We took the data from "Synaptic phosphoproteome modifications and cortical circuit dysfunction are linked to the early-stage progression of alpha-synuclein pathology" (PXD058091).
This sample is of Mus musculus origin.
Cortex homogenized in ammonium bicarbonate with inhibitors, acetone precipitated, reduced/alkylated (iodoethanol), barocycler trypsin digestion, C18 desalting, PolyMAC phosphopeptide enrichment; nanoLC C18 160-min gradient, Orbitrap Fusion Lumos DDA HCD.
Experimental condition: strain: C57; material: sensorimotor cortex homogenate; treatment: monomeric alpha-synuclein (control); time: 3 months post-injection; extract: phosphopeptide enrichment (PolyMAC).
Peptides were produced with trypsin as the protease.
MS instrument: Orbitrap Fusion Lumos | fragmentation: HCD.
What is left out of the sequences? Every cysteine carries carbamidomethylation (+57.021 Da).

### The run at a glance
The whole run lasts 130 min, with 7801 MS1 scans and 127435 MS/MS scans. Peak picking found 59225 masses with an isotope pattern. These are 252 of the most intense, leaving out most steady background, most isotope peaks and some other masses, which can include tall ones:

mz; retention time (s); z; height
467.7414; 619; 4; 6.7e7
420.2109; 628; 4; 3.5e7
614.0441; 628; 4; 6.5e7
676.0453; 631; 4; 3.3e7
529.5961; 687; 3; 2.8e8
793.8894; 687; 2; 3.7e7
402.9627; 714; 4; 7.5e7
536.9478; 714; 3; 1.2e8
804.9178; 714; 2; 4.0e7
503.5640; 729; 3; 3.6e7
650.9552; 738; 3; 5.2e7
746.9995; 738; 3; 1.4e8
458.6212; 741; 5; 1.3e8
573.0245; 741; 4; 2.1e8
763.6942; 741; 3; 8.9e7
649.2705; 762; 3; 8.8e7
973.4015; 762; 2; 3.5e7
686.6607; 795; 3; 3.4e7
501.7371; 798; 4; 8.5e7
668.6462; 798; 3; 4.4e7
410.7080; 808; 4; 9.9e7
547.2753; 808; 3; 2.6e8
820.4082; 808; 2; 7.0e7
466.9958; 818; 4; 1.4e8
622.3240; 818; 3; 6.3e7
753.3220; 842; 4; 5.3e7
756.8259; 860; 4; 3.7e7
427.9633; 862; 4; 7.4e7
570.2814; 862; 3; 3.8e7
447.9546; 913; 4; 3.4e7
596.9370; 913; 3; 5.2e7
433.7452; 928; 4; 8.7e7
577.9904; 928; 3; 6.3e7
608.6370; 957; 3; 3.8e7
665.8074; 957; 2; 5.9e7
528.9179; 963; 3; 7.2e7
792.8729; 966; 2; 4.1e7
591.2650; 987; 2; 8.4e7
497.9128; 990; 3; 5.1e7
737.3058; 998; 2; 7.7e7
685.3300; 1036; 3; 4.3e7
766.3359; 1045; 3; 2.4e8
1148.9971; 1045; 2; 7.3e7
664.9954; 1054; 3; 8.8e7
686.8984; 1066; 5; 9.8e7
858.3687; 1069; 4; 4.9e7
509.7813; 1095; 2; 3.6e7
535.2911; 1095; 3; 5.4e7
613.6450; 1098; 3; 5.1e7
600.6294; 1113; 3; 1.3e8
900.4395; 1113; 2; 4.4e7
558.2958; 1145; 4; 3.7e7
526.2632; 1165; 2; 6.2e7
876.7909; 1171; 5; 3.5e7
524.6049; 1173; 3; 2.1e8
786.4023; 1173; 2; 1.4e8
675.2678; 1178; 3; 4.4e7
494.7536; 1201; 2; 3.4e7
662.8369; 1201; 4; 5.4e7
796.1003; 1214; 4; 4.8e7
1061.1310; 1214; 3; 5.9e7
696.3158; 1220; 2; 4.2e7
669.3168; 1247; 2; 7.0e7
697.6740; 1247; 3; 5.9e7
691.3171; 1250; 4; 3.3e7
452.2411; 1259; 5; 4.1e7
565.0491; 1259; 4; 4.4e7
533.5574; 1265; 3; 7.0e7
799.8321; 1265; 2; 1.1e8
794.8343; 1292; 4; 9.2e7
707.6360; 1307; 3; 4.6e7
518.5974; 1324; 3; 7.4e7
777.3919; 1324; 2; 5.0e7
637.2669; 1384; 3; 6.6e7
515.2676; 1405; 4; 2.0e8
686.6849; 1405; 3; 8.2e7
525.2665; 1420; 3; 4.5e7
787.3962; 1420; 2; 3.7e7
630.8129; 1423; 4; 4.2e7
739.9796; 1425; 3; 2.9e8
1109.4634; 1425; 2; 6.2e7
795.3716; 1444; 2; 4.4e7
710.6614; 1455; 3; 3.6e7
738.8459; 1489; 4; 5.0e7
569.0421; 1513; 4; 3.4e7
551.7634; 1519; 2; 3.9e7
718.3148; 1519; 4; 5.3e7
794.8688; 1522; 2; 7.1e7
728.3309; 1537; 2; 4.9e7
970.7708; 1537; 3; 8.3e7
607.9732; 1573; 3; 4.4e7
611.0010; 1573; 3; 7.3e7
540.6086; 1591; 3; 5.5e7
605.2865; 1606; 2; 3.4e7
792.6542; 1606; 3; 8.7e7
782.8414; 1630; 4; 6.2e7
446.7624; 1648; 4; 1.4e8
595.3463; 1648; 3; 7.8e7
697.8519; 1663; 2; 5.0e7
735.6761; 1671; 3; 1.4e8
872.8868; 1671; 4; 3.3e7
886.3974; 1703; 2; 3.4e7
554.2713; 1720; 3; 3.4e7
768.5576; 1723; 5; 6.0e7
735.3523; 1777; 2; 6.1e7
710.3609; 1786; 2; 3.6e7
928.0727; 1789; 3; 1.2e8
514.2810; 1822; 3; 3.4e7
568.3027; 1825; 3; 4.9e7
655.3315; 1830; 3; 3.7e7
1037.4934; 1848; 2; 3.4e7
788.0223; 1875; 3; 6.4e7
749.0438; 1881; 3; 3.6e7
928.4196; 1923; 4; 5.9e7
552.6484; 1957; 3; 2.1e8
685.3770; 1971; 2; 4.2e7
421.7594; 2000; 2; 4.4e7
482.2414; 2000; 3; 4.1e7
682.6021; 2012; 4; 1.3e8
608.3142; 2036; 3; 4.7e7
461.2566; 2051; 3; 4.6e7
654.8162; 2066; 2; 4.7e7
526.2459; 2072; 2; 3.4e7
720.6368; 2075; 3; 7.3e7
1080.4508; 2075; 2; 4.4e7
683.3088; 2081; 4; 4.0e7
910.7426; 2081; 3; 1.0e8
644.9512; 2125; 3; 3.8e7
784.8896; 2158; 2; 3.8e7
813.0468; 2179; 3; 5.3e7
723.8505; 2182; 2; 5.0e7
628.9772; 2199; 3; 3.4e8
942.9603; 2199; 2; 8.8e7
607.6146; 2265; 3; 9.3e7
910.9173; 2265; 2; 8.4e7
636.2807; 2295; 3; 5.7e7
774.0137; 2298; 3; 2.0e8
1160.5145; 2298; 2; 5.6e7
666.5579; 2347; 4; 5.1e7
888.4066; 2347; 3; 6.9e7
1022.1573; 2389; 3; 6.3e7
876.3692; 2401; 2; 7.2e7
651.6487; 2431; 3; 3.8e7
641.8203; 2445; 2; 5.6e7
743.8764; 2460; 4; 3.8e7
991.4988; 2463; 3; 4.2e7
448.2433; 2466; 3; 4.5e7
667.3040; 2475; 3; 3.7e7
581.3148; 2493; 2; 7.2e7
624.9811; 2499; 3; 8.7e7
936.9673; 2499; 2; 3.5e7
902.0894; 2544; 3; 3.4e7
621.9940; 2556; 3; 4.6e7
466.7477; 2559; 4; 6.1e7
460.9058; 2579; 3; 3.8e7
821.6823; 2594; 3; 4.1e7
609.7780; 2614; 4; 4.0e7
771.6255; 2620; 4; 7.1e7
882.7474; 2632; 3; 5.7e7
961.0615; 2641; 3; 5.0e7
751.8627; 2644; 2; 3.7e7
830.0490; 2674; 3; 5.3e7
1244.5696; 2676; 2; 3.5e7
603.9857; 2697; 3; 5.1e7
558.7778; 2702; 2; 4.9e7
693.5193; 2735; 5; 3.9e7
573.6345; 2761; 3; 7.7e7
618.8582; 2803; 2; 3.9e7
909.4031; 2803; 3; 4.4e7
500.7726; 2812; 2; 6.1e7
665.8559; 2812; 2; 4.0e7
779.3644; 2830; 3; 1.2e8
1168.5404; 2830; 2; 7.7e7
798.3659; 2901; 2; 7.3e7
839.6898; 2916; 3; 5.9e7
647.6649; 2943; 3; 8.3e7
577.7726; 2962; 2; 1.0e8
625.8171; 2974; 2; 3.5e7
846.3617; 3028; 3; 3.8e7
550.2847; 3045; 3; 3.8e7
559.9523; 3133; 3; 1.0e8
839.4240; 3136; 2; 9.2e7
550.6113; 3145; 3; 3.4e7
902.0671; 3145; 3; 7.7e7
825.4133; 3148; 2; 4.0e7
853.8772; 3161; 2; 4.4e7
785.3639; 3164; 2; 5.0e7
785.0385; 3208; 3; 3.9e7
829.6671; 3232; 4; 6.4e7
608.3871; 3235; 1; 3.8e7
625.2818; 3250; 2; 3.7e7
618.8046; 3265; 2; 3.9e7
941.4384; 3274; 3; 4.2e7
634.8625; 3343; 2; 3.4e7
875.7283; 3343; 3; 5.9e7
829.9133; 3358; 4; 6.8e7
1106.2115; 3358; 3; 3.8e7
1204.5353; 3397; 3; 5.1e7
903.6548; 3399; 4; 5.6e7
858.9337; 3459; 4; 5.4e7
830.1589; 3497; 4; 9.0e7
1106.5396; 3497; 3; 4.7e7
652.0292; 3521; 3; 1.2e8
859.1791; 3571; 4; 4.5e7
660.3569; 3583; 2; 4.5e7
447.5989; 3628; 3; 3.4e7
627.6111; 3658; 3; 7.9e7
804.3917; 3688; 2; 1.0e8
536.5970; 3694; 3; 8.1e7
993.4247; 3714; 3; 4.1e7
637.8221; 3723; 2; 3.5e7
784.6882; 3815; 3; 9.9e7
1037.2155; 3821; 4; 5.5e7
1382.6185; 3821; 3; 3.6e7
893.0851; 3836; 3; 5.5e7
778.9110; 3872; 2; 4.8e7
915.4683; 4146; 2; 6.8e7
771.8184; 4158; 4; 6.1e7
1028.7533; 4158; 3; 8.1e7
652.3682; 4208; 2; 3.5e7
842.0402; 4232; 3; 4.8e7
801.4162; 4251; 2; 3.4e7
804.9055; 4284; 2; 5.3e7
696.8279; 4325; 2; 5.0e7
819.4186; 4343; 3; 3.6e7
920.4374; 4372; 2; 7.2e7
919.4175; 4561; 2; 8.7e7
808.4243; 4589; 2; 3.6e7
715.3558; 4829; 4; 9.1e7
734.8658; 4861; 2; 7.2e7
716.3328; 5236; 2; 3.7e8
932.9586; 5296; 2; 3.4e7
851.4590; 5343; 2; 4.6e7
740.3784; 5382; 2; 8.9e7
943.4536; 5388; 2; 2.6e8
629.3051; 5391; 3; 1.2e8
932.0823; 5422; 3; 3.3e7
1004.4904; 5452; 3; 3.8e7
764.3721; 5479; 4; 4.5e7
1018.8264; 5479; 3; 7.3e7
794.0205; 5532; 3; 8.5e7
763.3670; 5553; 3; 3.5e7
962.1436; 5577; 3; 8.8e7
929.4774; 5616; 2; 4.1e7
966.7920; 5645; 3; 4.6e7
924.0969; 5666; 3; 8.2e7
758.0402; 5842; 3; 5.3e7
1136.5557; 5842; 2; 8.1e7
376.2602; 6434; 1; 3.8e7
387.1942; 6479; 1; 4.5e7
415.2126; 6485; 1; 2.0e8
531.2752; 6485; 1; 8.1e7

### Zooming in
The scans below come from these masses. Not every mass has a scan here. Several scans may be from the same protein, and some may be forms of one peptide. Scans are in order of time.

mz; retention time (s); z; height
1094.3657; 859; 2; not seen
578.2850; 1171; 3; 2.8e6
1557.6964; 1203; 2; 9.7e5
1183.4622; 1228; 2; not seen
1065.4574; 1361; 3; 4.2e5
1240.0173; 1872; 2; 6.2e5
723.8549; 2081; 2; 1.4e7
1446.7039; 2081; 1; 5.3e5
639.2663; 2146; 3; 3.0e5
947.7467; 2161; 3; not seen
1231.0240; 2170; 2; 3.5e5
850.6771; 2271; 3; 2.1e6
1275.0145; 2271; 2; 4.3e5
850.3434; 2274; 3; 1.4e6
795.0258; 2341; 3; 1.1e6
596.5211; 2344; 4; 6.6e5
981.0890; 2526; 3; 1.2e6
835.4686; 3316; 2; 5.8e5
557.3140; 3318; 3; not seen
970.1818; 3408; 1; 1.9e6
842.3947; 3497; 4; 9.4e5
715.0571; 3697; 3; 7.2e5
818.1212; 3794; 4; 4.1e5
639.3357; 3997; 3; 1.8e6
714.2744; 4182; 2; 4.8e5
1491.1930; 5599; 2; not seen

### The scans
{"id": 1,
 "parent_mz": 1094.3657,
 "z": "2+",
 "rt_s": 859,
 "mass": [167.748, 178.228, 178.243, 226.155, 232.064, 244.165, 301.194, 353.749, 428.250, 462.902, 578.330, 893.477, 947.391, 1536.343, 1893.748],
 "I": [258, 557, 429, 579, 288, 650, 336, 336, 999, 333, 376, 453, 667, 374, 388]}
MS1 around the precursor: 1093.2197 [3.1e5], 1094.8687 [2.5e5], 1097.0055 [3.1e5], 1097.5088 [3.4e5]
Possible identities:
- AMGDEDS[Phospho]DES[Phospho]GGGS[Phospho]PKPSPK - 45%
Source protein: Disks large-associated protein 4 (Dlgap4, B1AZP2), if the peptide is right
Annotation:
- y2 +PK, 244.165
- y4 +PS, 428.250
- y2-H2O, 226.155
- y10-H3PO4, 893.477

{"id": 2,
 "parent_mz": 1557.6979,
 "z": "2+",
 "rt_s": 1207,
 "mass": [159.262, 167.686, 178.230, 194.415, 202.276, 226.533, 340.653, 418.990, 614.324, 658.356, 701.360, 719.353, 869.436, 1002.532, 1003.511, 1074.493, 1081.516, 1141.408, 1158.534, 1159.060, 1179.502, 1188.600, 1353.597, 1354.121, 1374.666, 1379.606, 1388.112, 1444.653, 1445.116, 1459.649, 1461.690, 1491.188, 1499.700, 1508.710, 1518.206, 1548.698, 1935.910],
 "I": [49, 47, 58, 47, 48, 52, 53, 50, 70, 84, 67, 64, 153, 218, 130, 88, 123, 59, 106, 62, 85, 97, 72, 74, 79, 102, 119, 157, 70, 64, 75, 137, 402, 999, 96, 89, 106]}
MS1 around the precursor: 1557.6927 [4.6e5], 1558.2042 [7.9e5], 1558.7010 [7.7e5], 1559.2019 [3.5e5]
Possible identities:
- KLSSSES[Phospho]PAPDTGSSAASGEADTSRPGTQQK - 55%
- KLS[Phospho]SSESPAPDTGSSAASGEADTSRPGTQQK - 15%
- KLSSS[Phospho]ESPAPDTGSSAASGEADTSRPGTQQK - 10%
- KLSS[Phospho]SESPAPDTGSSAASGEADTSRPGTQQK - 10%
Source protein: Kinesin-like protein KIF21A (Kif21a, Q9QXL2)
Annotation for the first candidate:
- y6, 658.356
- y9 +TSR, 1002.532
- y11 +AD, 1188.600
- y13 +GE, 1374.666
- y14 +S, 1461.690
- y20, 1935.910
- y22 2+ +PD, 1074.493
- y24 2+ +PA, 1158.534
- b11, 1179.502
- y14-NH3, 1444.653
- y29-H3PO4 2+, 1388.112
- b6-H2O, 614.324
- b7-H3PO4, 701.360
- b9-H3PO4, 869.436
- b11-H3PO4, 1081.516
- prec-H3PO4 2+, 1508.710
- prec-H2O 2+, 1548.698

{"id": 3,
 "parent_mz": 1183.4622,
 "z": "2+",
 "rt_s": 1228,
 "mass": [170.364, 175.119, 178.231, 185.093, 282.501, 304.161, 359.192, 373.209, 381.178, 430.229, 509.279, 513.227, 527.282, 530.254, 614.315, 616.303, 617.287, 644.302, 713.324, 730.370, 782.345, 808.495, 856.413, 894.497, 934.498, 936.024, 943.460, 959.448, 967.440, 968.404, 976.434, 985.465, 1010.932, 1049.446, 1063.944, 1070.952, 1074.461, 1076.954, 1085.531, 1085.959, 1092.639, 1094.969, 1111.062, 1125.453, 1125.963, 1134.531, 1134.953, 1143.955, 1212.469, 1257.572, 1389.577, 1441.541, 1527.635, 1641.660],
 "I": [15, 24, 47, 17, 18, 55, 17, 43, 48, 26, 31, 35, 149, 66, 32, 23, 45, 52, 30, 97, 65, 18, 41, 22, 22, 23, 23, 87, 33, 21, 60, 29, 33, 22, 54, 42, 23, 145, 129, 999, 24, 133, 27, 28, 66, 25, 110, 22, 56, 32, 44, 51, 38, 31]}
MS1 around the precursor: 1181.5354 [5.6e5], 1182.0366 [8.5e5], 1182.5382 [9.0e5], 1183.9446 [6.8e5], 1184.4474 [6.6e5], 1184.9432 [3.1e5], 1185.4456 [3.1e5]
Possible identities:
- CSS[Phospho]PVDMDHSNAEGGQSPGPEK - 85%
Source protein: Serine/threonine-protein phosphatase 6 regulatory subunit 2 (Ppp6r2, Q8R3Q2)
Annotation:
- y3 +PEK, 373.209
- y4 +G, 430.229
- y5 +P, 527.282
- y6 +S, 614.315
- y9 +GGQ, 856.413
- y10 +E, 985.465
- y13 +SNA, 1257.572
- y19 2+, 976.434
- y5-H2O, 509.279
- y10-H2O, 967.440
- y20-H3PO4 2+, 1010.932

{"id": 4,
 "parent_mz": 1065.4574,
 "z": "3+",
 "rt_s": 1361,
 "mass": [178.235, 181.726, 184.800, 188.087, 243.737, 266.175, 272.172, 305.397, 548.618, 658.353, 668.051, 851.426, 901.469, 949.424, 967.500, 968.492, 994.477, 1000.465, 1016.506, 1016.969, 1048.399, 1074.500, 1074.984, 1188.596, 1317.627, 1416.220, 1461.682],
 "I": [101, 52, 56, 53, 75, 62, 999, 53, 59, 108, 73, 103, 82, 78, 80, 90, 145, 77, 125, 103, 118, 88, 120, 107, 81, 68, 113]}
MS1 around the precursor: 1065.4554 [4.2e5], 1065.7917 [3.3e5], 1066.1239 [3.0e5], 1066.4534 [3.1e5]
Possible identities:
- KLSSS[Phospho]ES[Phospho]PAPDTGSSAASGEADTSRPGTQQK - 10%
- KLSS[Phospho]SES[Phospho]PAPDTGSSAASGEADTSRPGTQQK - 10%
- KLS[Phospho]SSES[Phospho]PAPDTGSSAASGEADTSRPGTQQK - 5%
- KLSSSES[Phospho]PAPDTGSS[Phospho]AASGEADTSRPGTQQK - 5%
Source protein: Kinesin-like protein KIF21A (Kif21a, Q9QXL2), if the peptide is right
Annotation for the first candidate:
- y6, 658.353
- y8 +SR, 901.469
- y11 +ADT, 1188.596
- y12 +E, 1317.627
- y14 +SG, 1461.682
- y22 2+, 1074.500
- y21-H2O 2+, 1016.969

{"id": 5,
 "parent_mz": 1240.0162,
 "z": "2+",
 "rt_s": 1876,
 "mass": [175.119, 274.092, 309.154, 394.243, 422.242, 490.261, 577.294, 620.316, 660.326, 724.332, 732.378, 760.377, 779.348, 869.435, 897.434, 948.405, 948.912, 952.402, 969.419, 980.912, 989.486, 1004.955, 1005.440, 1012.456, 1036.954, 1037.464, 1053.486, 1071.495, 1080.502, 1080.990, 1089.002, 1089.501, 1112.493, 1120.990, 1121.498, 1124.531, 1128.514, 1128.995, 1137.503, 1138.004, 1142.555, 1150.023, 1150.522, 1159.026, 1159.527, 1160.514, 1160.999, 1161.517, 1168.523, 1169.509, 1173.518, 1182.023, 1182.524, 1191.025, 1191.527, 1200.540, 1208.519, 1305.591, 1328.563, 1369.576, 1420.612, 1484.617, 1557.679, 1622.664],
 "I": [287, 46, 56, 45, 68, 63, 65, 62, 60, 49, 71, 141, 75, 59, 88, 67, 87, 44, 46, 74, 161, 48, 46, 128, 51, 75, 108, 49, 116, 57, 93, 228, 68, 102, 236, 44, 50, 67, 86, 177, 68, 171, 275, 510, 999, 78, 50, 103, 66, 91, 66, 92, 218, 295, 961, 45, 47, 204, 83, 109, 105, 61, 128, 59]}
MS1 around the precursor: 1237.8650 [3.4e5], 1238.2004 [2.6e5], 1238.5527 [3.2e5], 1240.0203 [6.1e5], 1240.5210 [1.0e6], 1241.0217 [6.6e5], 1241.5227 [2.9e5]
Possible identities:
- AS[Phospho]PALGSGHHDGSGDSLEM[Oxidation]SSLDR - 99%
Source protein: Mitochondrial import receptor subunit TOM70 (Tomm70, Q9CZW5)
Annotation:
- y1 +R, 175.119
- y4 +SLD, 490.261
- y5 +S, 577.294
- y6 +M[Oxidation], 724.332
- y9 +SLE, 1053.486
- y10 +D, 1168.523
- y13 +GSG, 1369.576
- y14 +D, 1484.617
- y20 2+, 1036.954
- y22 2+ +PA, 1120.990
- y6-CH4SO, 660.326
- y9-CH4SO, 989.486
- y11-NH3, 1208.519
- y13-CH4SO, 1305.591
- y14-CH4SO, 1420.612
- y15-CH4SO, 1557.679
- y20-CH4SO 2+, 1004.955
- y22-CH4SO 2+, 1089.002
- y22-NH3 2+, 1112.493
- b4-H3PO4, 309.154
- b5-H3PO4, 422.242
- b9-H3PO4, 760.377
- b10-H3PO4, 897.434
- b11-H3PO4, 1012.456
- b15-H3PO4, 1328.563
- prec-H3PO4 2+, 1191.025
- y20 2+ isotope, 1037.464
- y22-CH4SO 2+ isotope, 1089.501
- y22 2+ isotope, 1121.498

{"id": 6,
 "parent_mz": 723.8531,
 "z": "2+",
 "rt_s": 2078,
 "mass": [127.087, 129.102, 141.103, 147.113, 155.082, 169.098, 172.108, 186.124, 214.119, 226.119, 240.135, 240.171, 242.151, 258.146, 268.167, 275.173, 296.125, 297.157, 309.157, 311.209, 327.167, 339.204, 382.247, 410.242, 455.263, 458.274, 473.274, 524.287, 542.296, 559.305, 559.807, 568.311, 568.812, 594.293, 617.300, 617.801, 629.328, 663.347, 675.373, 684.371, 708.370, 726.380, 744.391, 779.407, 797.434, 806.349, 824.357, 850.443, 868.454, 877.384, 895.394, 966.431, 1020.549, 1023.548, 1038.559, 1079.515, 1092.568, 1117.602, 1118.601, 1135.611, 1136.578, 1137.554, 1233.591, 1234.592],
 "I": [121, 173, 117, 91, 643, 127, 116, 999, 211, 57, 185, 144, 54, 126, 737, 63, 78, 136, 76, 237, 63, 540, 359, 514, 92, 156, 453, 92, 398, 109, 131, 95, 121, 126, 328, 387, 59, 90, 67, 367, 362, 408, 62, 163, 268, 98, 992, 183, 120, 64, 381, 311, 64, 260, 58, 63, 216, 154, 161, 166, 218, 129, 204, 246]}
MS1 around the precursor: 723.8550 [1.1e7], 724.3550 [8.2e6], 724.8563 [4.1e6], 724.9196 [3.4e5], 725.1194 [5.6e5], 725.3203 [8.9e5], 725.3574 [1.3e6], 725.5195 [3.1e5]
Possible identities:
- NVPGLAAPSS[Phospho]PTQK - 95%
Source protein: Serine/threonine-protein phosphatase 6 regulatory subunit 2 (Ppp6r2, Q8R3Q2)
Annotation:
- y1 +K, 147.113
- y2 +Q, 275.173
- y4 +PT, 473.274
- y7 +PSS[Phospho], 824.357
- y8 +A, 895.394
- y9 +A, 966.431
- y10 +L, 1079.515
- y12 +PG, 1233.591
- y12 2+, 617.300
- b2 +NV, 214.119
- y1-H2O, 129.102
- y2-NH3, 258.146
- y4-H2O, 455.263
- y5-H3PO4, 542.296
- y6-H3PO4, 629.328
- y7-H3PO4, 726.380
- y7-H2O, 806.349
- y8-H2O, 877.384
- y9-H3PO4, 868.454
- y11-H3PO4, 1038.559
- y12-H3PO4, 1135.611
- y12-H3PO4 2+, 568.311
- a2, 186.124
- internal-PG-CO, 127.087
- internal-AP-CO, 141.103
- internal-PG, 155.082
- internal-AP, 169.098
- internal-AAP, 240.135
- internal-GLA, 242.151
- internal-PGL, 268.167
- internal-PTQ-H2O, 309.157
- internal-PTQ, 327.167
- internal-PGLA, 339.204
- internal-PGLAA, 410.242
- y12-H3PO4 2+ isotope, 568.812
- y12 2+ isotope, 617.801
- y12 isotope, 1234.592

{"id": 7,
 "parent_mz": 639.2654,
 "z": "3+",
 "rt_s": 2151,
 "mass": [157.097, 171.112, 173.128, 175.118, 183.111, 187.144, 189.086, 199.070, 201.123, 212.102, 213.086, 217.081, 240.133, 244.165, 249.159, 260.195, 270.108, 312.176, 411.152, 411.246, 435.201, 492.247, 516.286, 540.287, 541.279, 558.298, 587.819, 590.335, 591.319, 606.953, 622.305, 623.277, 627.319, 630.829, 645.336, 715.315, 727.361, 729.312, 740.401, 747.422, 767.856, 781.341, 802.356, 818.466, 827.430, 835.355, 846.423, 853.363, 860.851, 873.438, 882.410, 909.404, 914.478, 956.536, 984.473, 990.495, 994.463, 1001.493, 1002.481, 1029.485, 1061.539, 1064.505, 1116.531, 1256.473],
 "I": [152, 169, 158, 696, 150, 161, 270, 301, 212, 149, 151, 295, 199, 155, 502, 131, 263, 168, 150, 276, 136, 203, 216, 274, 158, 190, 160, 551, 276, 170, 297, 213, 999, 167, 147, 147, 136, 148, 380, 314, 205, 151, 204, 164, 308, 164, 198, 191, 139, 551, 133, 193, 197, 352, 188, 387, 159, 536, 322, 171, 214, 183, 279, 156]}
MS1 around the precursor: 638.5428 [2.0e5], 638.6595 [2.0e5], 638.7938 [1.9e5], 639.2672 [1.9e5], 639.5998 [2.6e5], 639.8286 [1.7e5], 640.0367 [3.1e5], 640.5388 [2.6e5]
Possible identities:
- IGSMS[Phospho]DESDSSLSEVHR - 75%
- IGS[Phospho]MSDESDSSLSEVHR - 20%
Source protein: a variant or close relative of Kinesin-like protein KIF21A (Kif21a, Q9QXL2)
Annotation for the first candidate:
- y1 +R, 175.118
- y2 +H, 312.176
- y3 +V, 411.246
- y4 +E, 540.287
- y5 +S, 627.319
- y6 +L, 740.401
- y7 +S, 827.430
- y8 +S, 914.478
- y9 +D, 1029.485
- y10 +S, 1116.531
- y11 2+ +E, 623.277
- b2 +IG, 171.112
- y13-H3PO4 2+, 715.315
- b3-H2O, 240.133

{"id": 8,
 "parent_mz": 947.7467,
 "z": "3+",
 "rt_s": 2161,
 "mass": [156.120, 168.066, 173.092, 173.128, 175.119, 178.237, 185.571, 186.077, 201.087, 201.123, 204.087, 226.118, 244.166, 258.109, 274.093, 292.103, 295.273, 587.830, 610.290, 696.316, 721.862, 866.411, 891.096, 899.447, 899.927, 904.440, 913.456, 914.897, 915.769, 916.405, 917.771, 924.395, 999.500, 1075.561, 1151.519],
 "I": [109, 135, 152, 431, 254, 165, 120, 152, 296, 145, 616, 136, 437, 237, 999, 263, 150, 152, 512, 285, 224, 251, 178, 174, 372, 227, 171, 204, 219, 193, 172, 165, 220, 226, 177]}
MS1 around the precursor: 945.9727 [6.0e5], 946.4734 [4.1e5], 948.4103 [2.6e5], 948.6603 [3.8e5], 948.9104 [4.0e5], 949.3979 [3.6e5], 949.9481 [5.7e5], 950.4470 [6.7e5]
Possible identities: none found

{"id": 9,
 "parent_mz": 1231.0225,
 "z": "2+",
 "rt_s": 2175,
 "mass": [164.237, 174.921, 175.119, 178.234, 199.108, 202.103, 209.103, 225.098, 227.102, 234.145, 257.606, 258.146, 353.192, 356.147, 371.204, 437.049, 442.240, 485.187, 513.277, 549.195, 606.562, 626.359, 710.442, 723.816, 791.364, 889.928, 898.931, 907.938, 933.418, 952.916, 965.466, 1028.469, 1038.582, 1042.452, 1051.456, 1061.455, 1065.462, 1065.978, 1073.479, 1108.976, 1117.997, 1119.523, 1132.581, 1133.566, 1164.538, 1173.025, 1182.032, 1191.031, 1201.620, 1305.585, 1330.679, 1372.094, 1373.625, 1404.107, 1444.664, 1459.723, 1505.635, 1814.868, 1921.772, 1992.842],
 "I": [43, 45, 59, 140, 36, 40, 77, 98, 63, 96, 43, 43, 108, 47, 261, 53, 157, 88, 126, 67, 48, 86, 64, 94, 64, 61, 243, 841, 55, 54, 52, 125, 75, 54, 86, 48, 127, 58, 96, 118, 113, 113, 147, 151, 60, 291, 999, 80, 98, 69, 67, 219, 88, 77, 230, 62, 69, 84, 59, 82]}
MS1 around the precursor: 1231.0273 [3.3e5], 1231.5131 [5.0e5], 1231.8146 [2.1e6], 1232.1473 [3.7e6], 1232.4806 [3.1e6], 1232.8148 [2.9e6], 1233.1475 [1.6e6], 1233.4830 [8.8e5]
Possible identities:
- GSYGS[Phospho]DPEEEEYRQQLAAHSK - 95%
Source protein: Tight junction protein 2 (Tjp2, Q9Z0U1)
Annotation:
- y2 +SK, 234.145
- y3 +H, 371.204
- y4 +A, 442.240
- y5 +A, 513.277
- y6 +L, 626.359
- y9 +RQQ, 1038.582
- y11 +EY, 1330.679
- y12 +E, 1459.723
- y15 +PEE, 1814.868
- y15 2+, 907.938
- y3-H2O, 353.192
- y15-H2O 2+, 898.931
- y18-H3PO4 2+, 1028.469
- b6-H3PO4, 549.195
- b18-H3PO4, 1992.842
- b19-H3PO4 2+, 1065.462
- b20-H3PO4 2+, 1108.976
- prec-H3PO4 2+, 1182.032
- internal-PE-CO, 199.108
- internal-AH, 209.103
- internal-HS, 225.098
- internal-PE, 227.102
- internal-PEE, 356.147
- internal-PEEE, 485.187

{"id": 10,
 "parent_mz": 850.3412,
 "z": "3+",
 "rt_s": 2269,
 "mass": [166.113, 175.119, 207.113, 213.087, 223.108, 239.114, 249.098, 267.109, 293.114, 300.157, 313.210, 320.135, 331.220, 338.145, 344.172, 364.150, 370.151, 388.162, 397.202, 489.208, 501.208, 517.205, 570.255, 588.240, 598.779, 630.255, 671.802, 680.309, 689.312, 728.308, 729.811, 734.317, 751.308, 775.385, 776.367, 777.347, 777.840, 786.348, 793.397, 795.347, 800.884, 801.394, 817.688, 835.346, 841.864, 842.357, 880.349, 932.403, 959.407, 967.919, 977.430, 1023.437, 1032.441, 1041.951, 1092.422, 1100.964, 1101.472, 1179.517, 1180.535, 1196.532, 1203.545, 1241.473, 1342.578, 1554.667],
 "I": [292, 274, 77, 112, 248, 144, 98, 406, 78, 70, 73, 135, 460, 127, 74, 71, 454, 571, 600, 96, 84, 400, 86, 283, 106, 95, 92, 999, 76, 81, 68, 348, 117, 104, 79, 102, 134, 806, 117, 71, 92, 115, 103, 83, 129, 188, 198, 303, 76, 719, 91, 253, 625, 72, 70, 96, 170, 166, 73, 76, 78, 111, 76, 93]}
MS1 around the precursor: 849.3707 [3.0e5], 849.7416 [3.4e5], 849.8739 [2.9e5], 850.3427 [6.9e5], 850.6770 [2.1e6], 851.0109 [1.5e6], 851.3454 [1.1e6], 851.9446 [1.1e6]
Possible identities:
- SYHEAYEPDYGGGYS[Phospho]PSYDRR - 99%
Source protein: Tight junction protein 2 (Tjp2, Q9Z0U1)
Annotation:
- y1 +R, 175.119
- y2 +R, 331.220
- y2 2+, 166.113
- y6, 793.397
- y6 2+, 397.202
- y14 2+, 835.346
- b3 +SYH, 388.162
- b4 +E, 517.205
- b5 +A, 588.240
- b6 +Y, 751.308
- b7 +E, 880.349
- b8 2+ +P, 489.208
- b9 +D, 1092.422
- y2-H2O, 313.210
- y6-H2O, 775.385
- y6-NH3, 776.367
- y11-H3PO4, 1196.532
- y11-H3PO4 2+, 598.779
- y12-H3PO4 2+, 680.309
- y14-H3PO4 2+, 786.348
- y16-H3PO4 2+, 932.403
- y17-H3PO4 2+, 967.919
- y18-H3PO4 2+, 1032.441
- y19-H3PO4 2+, 1100.964
- b3-H2O, 370.151
- a2, 223.108
- prec-H3PO4 3+, 817.688
- internal-PD, 213.087
- internal-HE-CO, 239.114
- internal-HE-H2O, 249.098
- internal-HE, 267.109
- internal-YE, 293.114
- internal-HEA-H2O, 320.135
- internal-HEA, 338.145
- internal-EAY, 364.150
- internal-YHEA, 501.208
- y19-H3PO4 2+ isotope, 1101.472

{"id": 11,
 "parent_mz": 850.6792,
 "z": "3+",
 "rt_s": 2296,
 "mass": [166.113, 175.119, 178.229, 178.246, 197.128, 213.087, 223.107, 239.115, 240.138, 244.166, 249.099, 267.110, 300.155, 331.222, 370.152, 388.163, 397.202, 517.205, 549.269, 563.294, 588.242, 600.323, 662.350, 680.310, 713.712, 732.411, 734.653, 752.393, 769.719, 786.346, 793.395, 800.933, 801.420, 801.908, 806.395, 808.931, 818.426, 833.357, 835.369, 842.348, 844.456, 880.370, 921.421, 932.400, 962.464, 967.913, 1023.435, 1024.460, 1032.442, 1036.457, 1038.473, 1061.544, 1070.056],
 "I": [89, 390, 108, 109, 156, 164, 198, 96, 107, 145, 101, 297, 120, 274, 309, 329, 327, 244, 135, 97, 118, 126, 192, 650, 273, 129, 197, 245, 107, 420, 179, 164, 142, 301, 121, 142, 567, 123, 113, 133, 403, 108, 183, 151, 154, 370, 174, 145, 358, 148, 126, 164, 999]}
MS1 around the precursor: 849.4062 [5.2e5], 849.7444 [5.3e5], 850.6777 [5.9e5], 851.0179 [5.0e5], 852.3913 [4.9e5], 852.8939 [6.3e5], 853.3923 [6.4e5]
Possible identities:
- SYHEAYEPDYGGGYS[Phospho]PSYDRR at M+1 - 75%
Source protein: Tight junction protein 2 (Tjp2, Q9Z0U1), if the peptide is right
Annotation:
- y1 +R, 175.119
- y2 +R, 331.222
- y2 2+, 166.113
- y6, 793.395
- y6 2+, 397.202
- b3 +SYH, 388.163
- b4 +E, 517.205
- b5 +A, 588.242
- y12-H3PO4 2+, 680.310
- y14-H3PO4 2+, 786.346
- y16-H3PO4 2+, 932.400
- y17-H3PO4 2+, 967.913
- y18-H3PO4 2+, 1032.442
- b3-H2O, 370.152
- a2, 223.107

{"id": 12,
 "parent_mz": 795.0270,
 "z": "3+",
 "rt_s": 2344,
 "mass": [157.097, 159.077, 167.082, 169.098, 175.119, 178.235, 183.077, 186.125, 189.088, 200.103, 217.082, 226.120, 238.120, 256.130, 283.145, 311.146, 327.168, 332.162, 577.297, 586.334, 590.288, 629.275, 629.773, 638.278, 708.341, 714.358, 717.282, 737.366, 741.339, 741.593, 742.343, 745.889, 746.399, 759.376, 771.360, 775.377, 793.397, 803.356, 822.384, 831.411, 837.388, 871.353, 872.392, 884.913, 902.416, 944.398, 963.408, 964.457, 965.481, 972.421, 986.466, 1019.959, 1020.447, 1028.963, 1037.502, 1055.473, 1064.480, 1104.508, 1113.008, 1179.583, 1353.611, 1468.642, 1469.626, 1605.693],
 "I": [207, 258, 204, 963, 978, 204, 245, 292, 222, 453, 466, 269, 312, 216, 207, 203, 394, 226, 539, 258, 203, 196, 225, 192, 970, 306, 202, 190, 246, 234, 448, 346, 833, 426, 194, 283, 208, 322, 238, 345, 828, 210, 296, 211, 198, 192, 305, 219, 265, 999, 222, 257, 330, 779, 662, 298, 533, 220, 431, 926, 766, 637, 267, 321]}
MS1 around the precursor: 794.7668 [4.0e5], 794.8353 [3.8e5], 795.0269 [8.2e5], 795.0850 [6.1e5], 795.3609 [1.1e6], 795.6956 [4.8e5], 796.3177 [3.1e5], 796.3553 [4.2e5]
Possible identities:
- ASPALGSGHHDGSGDSLEMSSLDR - 99%
Source protein: Mitochondrial import receptor subunit TOM70 (Tomm70, Q9CZW5)
Annotation:
- y1 +R, 175.119
- y5, 577.297
- y6 +M, 708.341
- y7 +E, 837.388
- y9 +SL, 1037.502
- y13, 1353.611
- y14 +D, 1468.642
- y15 +H, 1605.693
- y15 2+, 803.356
- y19 2+, 972.421
- y20 2+ +L, 1028.963
- y21 2+ +A, 1064.480
- y22 2+ +P, 1113.008
- y22 3+, 742.343
- b2 +AS, 159.077
- b3 +P, 256.130
- b4 +A, 327.168
- y19-H2O 2+, 963.408
- y20-H2O 2+, 1019.959
- y20-NH3 2+, 1020.447
- y21-H2O 2+, 1055.473
- y22-NH3 2+, 1104.508
- b3-H2O, 238.120
- internal-PA, 169.098

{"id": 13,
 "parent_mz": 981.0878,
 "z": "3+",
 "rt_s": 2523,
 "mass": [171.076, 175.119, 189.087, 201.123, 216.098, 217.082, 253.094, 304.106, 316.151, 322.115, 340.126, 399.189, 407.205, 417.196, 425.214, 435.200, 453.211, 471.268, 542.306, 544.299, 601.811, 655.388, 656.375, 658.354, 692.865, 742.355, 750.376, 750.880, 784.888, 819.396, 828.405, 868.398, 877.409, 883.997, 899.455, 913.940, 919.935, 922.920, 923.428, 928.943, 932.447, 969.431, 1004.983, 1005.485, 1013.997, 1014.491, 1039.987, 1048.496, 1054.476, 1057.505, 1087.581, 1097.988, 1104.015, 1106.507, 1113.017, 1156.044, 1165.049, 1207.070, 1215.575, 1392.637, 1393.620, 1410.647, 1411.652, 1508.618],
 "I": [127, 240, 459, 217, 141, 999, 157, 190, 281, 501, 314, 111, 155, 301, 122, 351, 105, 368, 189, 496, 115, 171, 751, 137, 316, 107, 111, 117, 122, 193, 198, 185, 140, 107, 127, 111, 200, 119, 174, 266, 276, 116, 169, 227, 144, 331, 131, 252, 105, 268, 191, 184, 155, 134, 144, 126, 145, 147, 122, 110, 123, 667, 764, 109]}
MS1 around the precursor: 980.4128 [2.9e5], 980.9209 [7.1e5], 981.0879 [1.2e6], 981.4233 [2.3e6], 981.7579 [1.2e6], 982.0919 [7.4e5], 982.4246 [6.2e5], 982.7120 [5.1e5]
Possible identities:
- SEVTSQS[Phospho]GLSNSSDS[Phospho]LDSSTRPPSVTR - 30%
- SEVTSQSGLS[Phospho]NSSDS[Phospho]LDSSTRPPSVTR - 20%
- SEVTSQSGLSNSS[Phospho]DS[Phospho]LDSSTRPPSVTR - 20%
- SEVTSQSGLSNS[Phospho]SDS[Phospho]LDSSTRPPSVTR - 15%
Source protein: Disks large-associated protein 4 (Dlgap4, B1AZP2)
Annotation for the first candidate:
- y1 +R, 175.119
- y6, 656.375
- y10, 1087.581
- y10 2+, 544.299
- y11 2+ +D, 601.811
- y12 2+ +L, 658.354
- b2 +SE, 217.082
- b3 +V, 316.151
- b4 +T, 417.196
- y13-H3PO4 2+, 692.865
- y14-H3PO4 2+, 750.376
- y21-H3PO4 2+, 1106.507
- b4-H2O, 399.189
- a2, 189.087
- y14-H3PO4 2+ isotope, 750.880

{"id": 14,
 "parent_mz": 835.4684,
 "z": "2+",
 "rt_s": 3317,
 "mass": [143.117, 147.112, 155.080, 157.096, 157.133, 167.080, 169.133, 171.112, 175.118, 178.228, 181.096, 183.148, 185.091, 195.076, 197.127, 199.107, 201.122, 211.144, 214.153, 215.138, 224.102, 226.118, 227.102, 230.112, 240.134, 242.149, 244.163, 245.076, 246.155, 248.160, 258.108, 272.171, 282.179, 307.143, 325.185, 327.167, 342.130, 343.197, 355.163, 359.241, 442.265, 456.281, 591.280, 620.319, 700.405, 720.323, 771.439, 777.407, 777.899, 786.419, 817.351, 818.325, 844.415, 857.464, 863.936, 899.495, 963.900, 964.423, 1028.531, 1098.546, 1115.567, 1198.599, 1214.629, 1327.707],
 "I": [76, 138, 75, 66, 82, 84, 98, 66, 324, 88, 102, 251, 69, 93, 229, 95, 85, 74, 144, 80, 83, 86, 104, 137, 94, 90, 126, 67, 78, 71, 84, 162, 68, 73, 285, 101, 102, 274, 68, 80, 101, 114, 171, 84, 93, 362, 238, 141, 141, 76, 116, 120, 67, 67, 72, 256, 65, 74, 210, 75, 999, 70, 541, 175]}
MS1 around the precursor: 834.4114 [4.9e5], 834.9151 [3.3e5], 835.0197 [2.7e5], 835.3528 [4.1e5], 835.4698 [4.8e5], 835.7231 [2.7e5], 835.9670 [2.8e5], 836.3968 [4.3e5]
Possible identities:
- ITQLVSEQANQVLAR - 99%
Source protein: Kinesin-like protein KIF21A (Kif21a, Q9QXL2)
Annotation:
- y1 +R, 175.118
- y2 +A, 246.155
- y3 +L, 359.241
- y6 +NQV, 700.405
- y9 +EQA, 1028.531
- y10 +S, 1115.567
- y11 +V, 1214.629
- y12 +L, 1327.707
- b2 +IT, 215.138
- b3 +Q, 343.197
- b4 +L, 456.281
- b7 +VSE, 771.439
- b8 +Q, 899.495
- y10-NH3, 1098.546
- b2-H2O, 197.127
- b3-H2O, 325.185
- internal-QL-CO, 214.153
- internal-TQ, 230.112
- internal-QL, 242.149
- internal-EQ, 258.108
- internal-TQLV, 442.265

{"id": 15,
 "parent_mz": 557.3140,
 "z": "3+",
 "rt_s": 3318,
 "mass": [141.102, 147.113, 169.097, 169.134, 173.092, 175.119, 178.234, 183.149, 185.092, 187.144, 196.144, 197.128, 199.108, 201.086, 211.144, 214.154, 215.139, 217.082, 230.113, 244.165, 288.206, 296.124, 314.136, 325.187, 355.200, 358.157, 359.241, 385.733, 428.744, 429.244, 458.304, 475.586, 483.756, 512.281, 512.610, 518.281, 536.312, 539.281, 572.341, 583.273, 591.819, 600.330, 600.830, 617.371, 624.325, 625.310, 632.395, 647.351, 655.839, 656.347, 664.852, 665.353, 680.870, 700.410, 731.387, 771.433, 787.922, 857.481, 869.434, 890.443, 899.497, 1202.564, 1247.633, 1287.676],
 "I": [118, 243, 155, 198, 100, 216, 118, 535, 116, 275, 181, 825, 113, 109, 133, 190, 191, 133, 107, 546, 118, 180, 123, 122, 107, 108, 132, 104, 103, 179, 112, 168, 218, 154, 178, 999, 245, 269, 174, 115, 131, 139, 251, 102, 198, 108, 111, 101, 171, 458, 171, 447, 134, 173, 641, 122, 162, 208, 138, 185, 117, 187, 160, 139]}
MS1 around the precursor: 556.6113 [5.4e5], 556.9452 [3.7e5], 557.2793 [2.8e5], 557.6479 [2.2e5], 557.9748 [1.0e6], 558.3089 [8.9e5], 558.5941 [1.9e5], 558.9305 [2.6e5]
The same neutral mass as scan 14, at another charge and at about the same time. The peaks in common include scan 14's b2, b7, b8, y1, y3 and y6.
Possible identities:
- ITQLVSEQANQVLAR - 99%
Source protein: Kinesin-like protein KIF21A (Kif21a, Q9QXL2)
Annotation:
- y1 +R, 175.119
- y3 +LA, 359.241
- y4 +V, 458.304
- y6 +NQ, 700.410
- b2 +IT, 215.139
- b7, 771.433
- b8 +Q, 899.497
- b2-H2O, 197.128
- b3-H2O, 325.187
- a2, 187.144

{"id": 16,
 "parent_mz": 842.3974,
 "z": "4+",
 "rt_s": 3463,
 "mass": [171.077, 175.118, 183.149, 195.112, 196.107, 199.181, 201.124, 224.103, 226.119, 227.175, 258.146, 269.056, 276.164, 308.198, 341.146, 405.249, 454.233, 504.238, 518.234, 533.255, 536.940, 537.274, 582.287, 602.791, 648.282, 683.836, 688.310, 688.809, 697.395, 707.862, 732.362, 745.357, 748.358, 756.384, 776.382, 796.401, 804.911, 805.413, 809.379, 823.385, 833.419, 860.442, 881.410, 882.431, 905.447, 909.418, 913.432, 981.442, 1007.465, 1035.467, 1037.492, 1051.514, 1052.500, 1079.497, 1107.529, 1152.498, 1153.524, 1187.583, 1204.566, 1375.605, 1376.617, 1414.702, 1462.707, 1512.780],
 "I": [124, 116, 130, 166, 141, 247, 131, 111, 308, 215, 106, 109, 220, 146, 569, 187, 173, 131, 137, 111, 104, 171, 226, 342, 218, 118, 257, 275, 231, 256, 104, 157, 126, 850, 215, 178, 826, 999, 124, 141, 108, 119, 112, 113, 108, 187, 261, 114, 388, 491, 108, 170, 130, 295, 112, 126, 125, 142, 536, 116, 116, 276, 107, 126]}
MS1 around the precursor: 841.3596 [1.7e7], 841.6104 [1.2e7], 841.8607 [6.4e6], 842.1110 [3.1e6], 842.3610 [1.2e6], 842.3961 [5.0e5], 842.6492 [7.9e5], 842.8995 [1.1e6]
Possible identities:
- TS[Phospho]PGEERGPWPQDLQPPPLPGHHKDEQEK - 80%
- T[Phospho]SPGEERGPWPQDLQPPPLPGHHKDEQEK - 10%
Source protein: Spectrin beta chain (Sptb, Q3UGX2)
Annotation for the first candidate:
- y4, 533.255
- y5 +D, 648.282
- y6 +K, 776.382
- y7 +H, 913.432
- y9 +GH, 1107.529
- y10 +P, 1204.566
- y10 2+, 602.791
- y12 +PL, 1414.702
- y12 2+, 707.862
- y13 2+ +P, 756.384
- y14 2+ +P, 804.911
- y14 3+, 536.940
- b2 +TS[Phospho], 269.056
- y2-H2O, 258.146
- y14-NH3 2+, 796.401
- y15-NH3 2+, 860.442
- b2-H3PO4, 171.077
- b10-H3PO4, 1079.497
- internal-PPL, 308.198
- internal-PQD, 341.146
- internal-PPPL, 405.249
- internal-PQDL, 454.233
- internal-PQDLQ, 582.287
- y14 3+ isotope, 537.274
- y14 2+ isotope, 805.413

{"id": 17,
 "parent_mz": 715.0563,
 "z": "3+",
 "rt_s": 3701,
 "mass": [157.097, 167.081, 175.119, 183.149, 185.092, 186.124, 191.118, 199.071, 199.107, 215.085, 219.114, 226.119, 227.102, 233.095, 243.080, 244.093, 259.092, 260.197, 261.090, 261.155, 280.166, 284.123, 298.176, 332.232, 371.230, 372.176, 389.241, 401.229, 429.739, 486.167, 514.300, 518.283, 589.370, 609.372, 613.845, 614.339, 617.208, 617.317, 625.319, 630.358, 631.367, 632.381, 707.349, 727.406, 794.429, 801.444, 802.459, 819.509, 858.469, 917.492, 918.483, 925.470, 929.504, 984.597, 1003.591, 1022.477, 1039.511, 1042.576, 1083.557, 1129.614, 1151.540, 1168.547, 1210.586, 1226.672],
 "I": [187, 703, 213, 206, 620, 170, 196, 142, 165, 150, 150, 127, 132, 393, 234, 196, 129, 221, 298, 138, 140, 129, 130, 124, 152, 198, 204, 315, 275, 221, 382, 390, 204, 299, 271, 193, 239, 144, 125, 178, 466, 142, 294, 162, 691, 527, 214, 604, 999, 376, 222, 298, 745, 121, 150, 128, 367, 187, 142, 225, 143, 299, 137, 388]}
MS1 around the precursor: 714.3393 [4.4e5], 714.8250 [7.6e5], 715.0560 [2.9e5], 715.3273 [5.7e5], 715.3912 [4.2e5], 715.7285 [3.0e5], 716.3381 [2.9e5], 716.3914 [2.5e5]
Possible identities:
- VKAQS[Phospho]LPLPSLAGPDASVGKK - 90%
Source protein: Spectrin beta chain (Sptb, Q3UGX2)
Annotation:
- y3 +GKK, 332.232
- y6 +ASV, 589.370
- y8 +PD, 801.444
- y8 2+, 401.229
- y9 +G, 858.469
- y9 2+, 429.739
- y10 +A, 929.504
- y11 +L, 1042.576
- y12 +S, 1129.614
- y13 +P, 1226.672
- y13 2+, 613.845
- b6, 707.349
- b8 +PL, 917.492
- b6-H3PO4, 609.372
- b8-H3PO4, 819.509
- b10-H3PO4, 1003.591
- b10-H2O, 1083.557
- internal-AGP, 226.119
- internal-LPS-H2O, 280.166
- internal-PDA, 284.123
- internal-LPS, 298.176

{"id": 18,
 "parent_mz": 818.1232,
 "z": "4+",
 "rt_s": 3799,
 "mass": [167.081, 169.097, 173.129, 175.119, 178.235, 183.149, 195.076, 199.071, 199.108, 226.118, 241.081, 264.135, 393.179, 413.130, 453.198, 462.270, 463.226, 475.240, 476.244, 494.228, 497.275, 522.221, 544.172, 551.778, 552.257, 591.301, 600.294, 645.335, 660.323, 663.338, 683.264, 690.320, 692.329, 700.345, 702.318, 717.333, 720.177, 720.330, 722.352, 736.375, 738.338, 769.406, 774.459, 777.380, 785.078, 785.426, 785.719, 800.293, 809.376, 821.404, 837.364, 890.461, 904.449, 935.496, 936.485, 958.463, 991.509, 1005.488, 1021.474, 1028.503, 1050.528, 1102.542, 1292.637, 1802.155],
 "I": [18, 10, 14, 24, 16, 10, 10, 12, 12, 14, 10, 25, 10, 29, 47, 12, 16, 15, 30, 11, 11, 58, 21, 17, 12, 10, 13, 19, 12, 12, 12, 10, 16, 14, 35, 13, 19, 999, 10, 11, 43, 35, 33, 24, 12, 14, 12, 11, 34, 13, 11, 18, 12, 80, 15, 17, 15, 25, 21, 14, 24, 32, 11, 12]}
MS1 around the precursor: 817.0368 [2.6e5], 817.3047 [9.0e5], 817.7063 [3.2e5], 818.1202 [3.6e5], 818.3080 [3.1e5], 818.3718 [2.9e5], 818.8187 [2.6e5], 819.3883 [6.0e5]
Possible identities:
- AIQAGCSQEEDSVSLQSLS[Phospho]PPPSTGSLSNSR - 40%
- AIQAGCSQEEDSVS[Phospho]LQSLSPPPSTGSLSNSR - 15%
- AIQAGCSQEEDS[Phospho]VSLQSLSPPPSTGSLSNSR - 15%
- AIQAGCSQEEDSVSLQS[Phospho]LSPPPSTGSLSNSR - 15%
Source protein: Disks large-associated protein 4 (Dlgap4, B1AZP2), if the peptide is right
Annotation for the first candidate:
- y1 +R, 175.119
- y4 +SNS, 463.226
- y6 +SL, 663.338
- y8 +TG, 821.404
- y10 +PS, 1005.488
- y11 +P, 1102.542
- y11 2+, 551.778
- y12 2+ +P, 600.294
- y17 2+, 904.449
- y6-H2O, 645.335
- y12-H2O 2+, 591.301

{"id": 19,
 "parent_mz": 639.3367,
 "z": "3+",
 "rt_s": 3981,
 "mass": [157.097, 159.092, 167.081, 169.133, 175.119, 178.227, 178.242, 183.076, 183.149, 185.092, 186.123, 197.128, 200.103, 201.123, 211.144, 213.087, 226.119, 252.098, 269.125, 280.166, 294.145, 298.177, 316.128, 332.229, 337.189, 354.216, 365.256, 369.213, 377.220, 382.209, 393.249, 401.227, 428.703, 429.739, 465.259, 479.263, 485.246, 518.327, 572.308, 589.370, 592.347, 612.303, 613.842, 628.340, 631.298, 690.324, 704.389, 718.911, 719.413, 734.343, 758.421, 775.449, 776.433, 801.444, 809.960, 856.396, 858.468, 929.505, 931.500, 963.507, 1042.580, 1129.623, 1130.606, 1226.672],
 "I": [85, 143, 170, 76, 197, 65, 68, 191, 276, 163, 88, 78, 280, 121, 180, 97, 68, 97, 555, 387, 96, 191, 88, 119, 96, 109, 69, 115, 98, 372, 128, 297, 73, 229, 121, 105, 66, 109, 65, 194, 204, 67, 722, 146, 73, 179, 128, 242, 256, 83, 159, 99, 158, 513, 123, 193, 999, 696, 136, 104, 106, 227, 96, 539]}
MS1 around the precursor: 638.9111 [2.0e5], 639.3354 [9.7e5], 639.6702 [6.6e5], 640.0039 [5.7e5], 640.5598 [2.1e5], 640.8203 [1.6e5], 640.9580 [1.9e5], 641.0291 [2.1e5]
Relative to scan 17, the neutral mass is about 227.16 Da lighter. Shared peaks include scan 17's y8 2+, y9, y9 2+, y10, y11, y12, y13 and y13 2+. Shifted by that mass: that scan's b8 to 690.324 (b6 here).
Possible identities:
- AQS[Phospho]LPLPSLAGPDASVGKK - 99%
Source protein: Spectrin beta chain (Sptb, Q3UGX2)
Annotation:
- y3 +GKK, 332.229
- y5 +SV, 518.327
- y6 +A, 589.370
- y7 +D, 704.389
- y8 +P, 801.444
- y8 2+, 401.227
- y9 +G, 858.468
- y9 2+, 429.739
- y10 +A, 929.505
- y10 2+, 465.259
- y11 +L, 1042.580
- y12 +S, 1129.623
- y13 +P, 1226.672
- y13 2+, 613.842
- y15 2+ +PL, 718.911
- y16 2+ +L, 775.449
- b2 +AQ, 200.103
- b6, 690.324
- y17-H3PO4 2+, 809.960
- b2-NH3, 183.076
- b3-H3PO4, 269.125
- b4-H3PO4, 382.209
- b5-H3PO4, 479.263
- b6-H3PO4, 592.347
- b8-H3PO4, 776.433
- b8-H2O, 856.396
- internal-VG, 157.097
- internal-PS-H2O, 167.081
- internal-LP-CO, 183.149
- internal-PS, 185.092
- internal-GK, 186.123
- internal-SL, 201.123
- internal-LP, 211.144
- internal-PD, 213.087
- internal-AGP, 226.119
- internal-LPS-H2O, 280.166
- internal-LPS, 298.177
- internal-PSLA, 369.213
- y15 2+ isotope, 719.413

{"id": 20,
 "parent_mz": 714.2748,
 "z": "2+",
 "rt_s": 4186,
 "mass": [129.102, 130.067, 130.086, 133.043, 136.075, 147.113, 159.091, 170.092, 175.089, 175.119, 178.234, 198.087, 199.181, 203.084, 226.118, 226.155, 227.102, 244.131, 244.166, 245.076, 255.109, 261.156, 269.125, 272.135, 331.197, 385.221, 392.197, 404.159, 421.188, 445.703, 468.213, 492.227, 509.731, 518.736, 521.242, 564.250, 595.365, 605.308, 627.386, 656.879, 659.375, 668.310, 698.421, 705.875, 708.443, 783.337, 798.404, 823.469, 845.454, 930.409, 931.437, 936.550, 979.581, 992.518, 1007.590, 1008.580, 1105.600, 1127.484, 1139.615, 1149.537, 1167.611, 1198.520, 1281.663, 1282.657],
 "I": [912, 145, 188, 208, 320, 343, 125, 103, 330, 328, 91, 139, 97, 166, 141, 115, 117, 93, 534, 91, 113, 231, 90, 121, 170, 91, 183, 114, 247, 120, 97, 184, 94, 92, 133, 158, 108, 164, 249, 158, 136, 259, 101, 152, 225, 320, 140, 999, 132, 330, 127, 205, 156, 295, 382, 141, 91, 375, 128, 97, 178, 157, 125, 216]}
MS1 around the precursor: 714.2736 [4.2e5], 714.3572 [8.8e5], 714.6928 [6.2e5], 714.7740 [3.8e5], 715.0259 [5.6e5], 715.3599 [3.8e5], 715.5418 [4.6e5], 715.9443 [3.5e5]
Possible identities:
- MAGS[Phospho]AFDFENMK - 95%
Source protein: Rab GDP dissociation inhibitor alpha (Gdi1, P50396)
Annotation:
- y1 +K, 147.113
- y3 +NM, 392.197
- y4 +E, 521.242
- y5 +F, 668.310
- y6 +D, 783.337
- y7 +F, 930.409
- b2 +MA, 203.084
- y1-H2O, 129.102
- y1-NH3, 130.086
- y8-H2O 2+, 492.227
- y10-H3PO4, 1127.484
- y10-H3PO4 2+, 564.250
- y11-H3PO4, 1198.520
- a2, 175.089
Probably co-isolated: DRLPLLDIACNK/2 at m/z 714.39, with y2 261.156, b2 272.135, b3 385.221, y3 421.188, y5 605.308, b6 708.443, b7 823.469, b8 936.550, b9 1007.590, b11 1281.663

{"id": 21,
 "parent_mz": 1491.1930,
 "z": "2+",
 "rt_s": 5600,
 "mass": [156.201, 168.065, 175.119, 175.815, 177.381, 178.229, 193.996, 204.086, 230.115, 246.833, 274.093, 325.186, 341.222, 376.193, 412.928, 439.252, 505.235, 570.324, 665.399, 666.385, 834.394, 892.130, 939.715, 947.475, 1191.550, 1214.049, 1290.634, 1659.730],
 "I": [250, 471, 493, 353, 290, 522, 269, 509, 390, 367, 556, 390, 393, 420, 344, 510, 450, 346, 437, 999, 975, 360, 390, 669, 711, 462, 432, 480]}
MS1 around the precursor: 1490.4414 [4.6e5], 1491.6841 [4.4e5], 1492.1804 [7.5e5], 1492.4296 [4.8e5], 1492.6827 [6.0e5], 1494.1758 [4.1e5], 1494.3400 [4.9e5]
Possible identities:
- QTLINIPALNDS[Phospho]DSEVEDISEIESNR - 50%
- QTLINIPALNDSDS[Phospho]EVEDISEIESNR - 40%
Source protein: Tight junction protein 2 (Tjp2, Q9Z0U1)
Annotation for the first candidate:
- y1 +R, 175.119
- y3 +SN, 376.193
- y4 +E, 505.235
- y7 +SEI, 834.394
- y8 +I, 947.475
- y10 +ED, 1191.550
- b2 +QT, 230.115
- b5 +LIN, 570.324
- b3-H2O, 325.186
- b4-NH3, 439.252
- b6-H2O, 665.399
- b6-NH3, 666.385

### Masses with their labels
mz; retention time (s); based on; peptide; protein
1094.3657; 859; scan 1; AMGDEDS[Phospho]DES[Phospho]GGGS[Phospho]PKPSPK (only a guess); Dlgap4, if the peptide is right
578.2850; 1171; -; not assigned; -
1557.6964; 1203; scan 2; KLSSSES[Phospho]PAPDTGSSAASGEADTSRPGTQQK (site uncertain); Kif21a
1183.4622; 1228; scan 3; CSS[Phospho]PVDMDHSNAEGGQSPGPEK; Ppp6r2
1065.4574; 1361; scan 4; KLSSS[Phospho]ES[Phospho]PAPDTGSSAASGEADTSRPGTQQK (only a guess); Kif21a, if the peptide is right
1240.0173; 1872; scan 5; AS[Phospho]PALGSGHHDGSGDSLEM[Oxidation]SSLDR; Tomm70
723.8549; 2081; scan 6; NVPGLAAPSS[Phospho]PTQK; Ppp6r2
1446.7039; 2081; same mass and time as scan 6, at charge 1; NVPGLAAPSS[Phospho]PTQK; Ppp6r2
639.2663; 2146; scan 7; IGSMS[Phospho]DESDSSLSEVHR (site uncertain); a variant or close relative of Kif21a
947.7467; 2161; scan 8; not assigned; -
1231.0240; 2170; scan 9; GSYGS[Phospho]DPEEEEYRQQLAAHSK; Tjp2
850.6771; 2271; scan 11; SYHEAYEPDYGGGYS[Phospho]PSYDRR at M+1 (uncertain); Tjp2, if the peptide is right
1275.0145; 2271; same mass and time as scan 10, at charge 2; SYHEAYEPDYGGGYS[Phospho]PSYDRR; Tjp2
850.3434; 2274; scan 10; SYHEAYEPDYGGGYS[Phospho]PSYDRR; Tjp2
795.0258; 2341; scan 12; ASPALGSGHHDGSGDSLEMSSLDR; Tomm70
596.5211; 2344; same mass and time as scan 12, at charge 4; ASPALGSGHHDGSGDSLEMSSLDR; Tomm70
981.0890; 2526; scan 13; SEVTSQS[Phospho]GLSNSSDS[Phospho]LDSSTRPPSVTR (site uncertain); Dlgap4
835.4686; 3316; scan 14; ITQLVSEQANQVLAR; Kif21a
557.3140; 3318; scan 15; ITQLVSEQANQVLAR; Kif21a
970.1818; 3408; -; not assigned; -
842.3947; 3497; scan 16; TS[Phospho]PGEERGPWPQDLQPPPLPGHHKDEQEK (site uncertain); Sptb
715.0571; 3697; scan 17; VKAQS[Phospho]LPLPSLAGPDASVGKK; Sptb
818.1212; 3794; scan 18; AIQAGCSQEEDSVSLQSLS[Phospho]PPPSTGSLSNSR (only a guess); Dlgap4, if the peptide is right
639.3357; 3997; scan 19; AQS[Phospho]LPLPSLAGPDASVGKK; Sptb
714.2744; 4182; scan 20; MAGS[Phospho]AFDFENMK; Gdi1
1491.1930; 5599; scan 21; QTLINIPALNDS[Phospho]DSEVEDISEIESNR (site uncertain); Tjp2

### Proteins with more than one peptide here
- Scans 2, 7, 14 and 15: 3 peptides of Kinesin-like protein KIF21A (Kif21a, Q9QXL2) or of its close relatives. Scan 4 may belong here too.
- Scans 3 and 6: 2 peptides of Serine/threonine-protein phosphatase 6 regulatory subunit 2 (Ppp6r2, Q8R3Q2). These scans cover residues 661-674 and 744-765 of its 923 residues.
- Scans 9, 10 and 21: 3 peptides of Tight junction protein 2 (Tjp2, Q9Z0U1). These scans cover residues 225-245, 367-392 and 1132-1152 of its 1167 residues. Scan 11 may belong here too.
- Scans 16, 17 and 19: 3 peptides of Spectrin beta chain (Sptb, Q3UGX2). These scans cover residues 2113-2141 and 2296-2316 of its 2329 residues.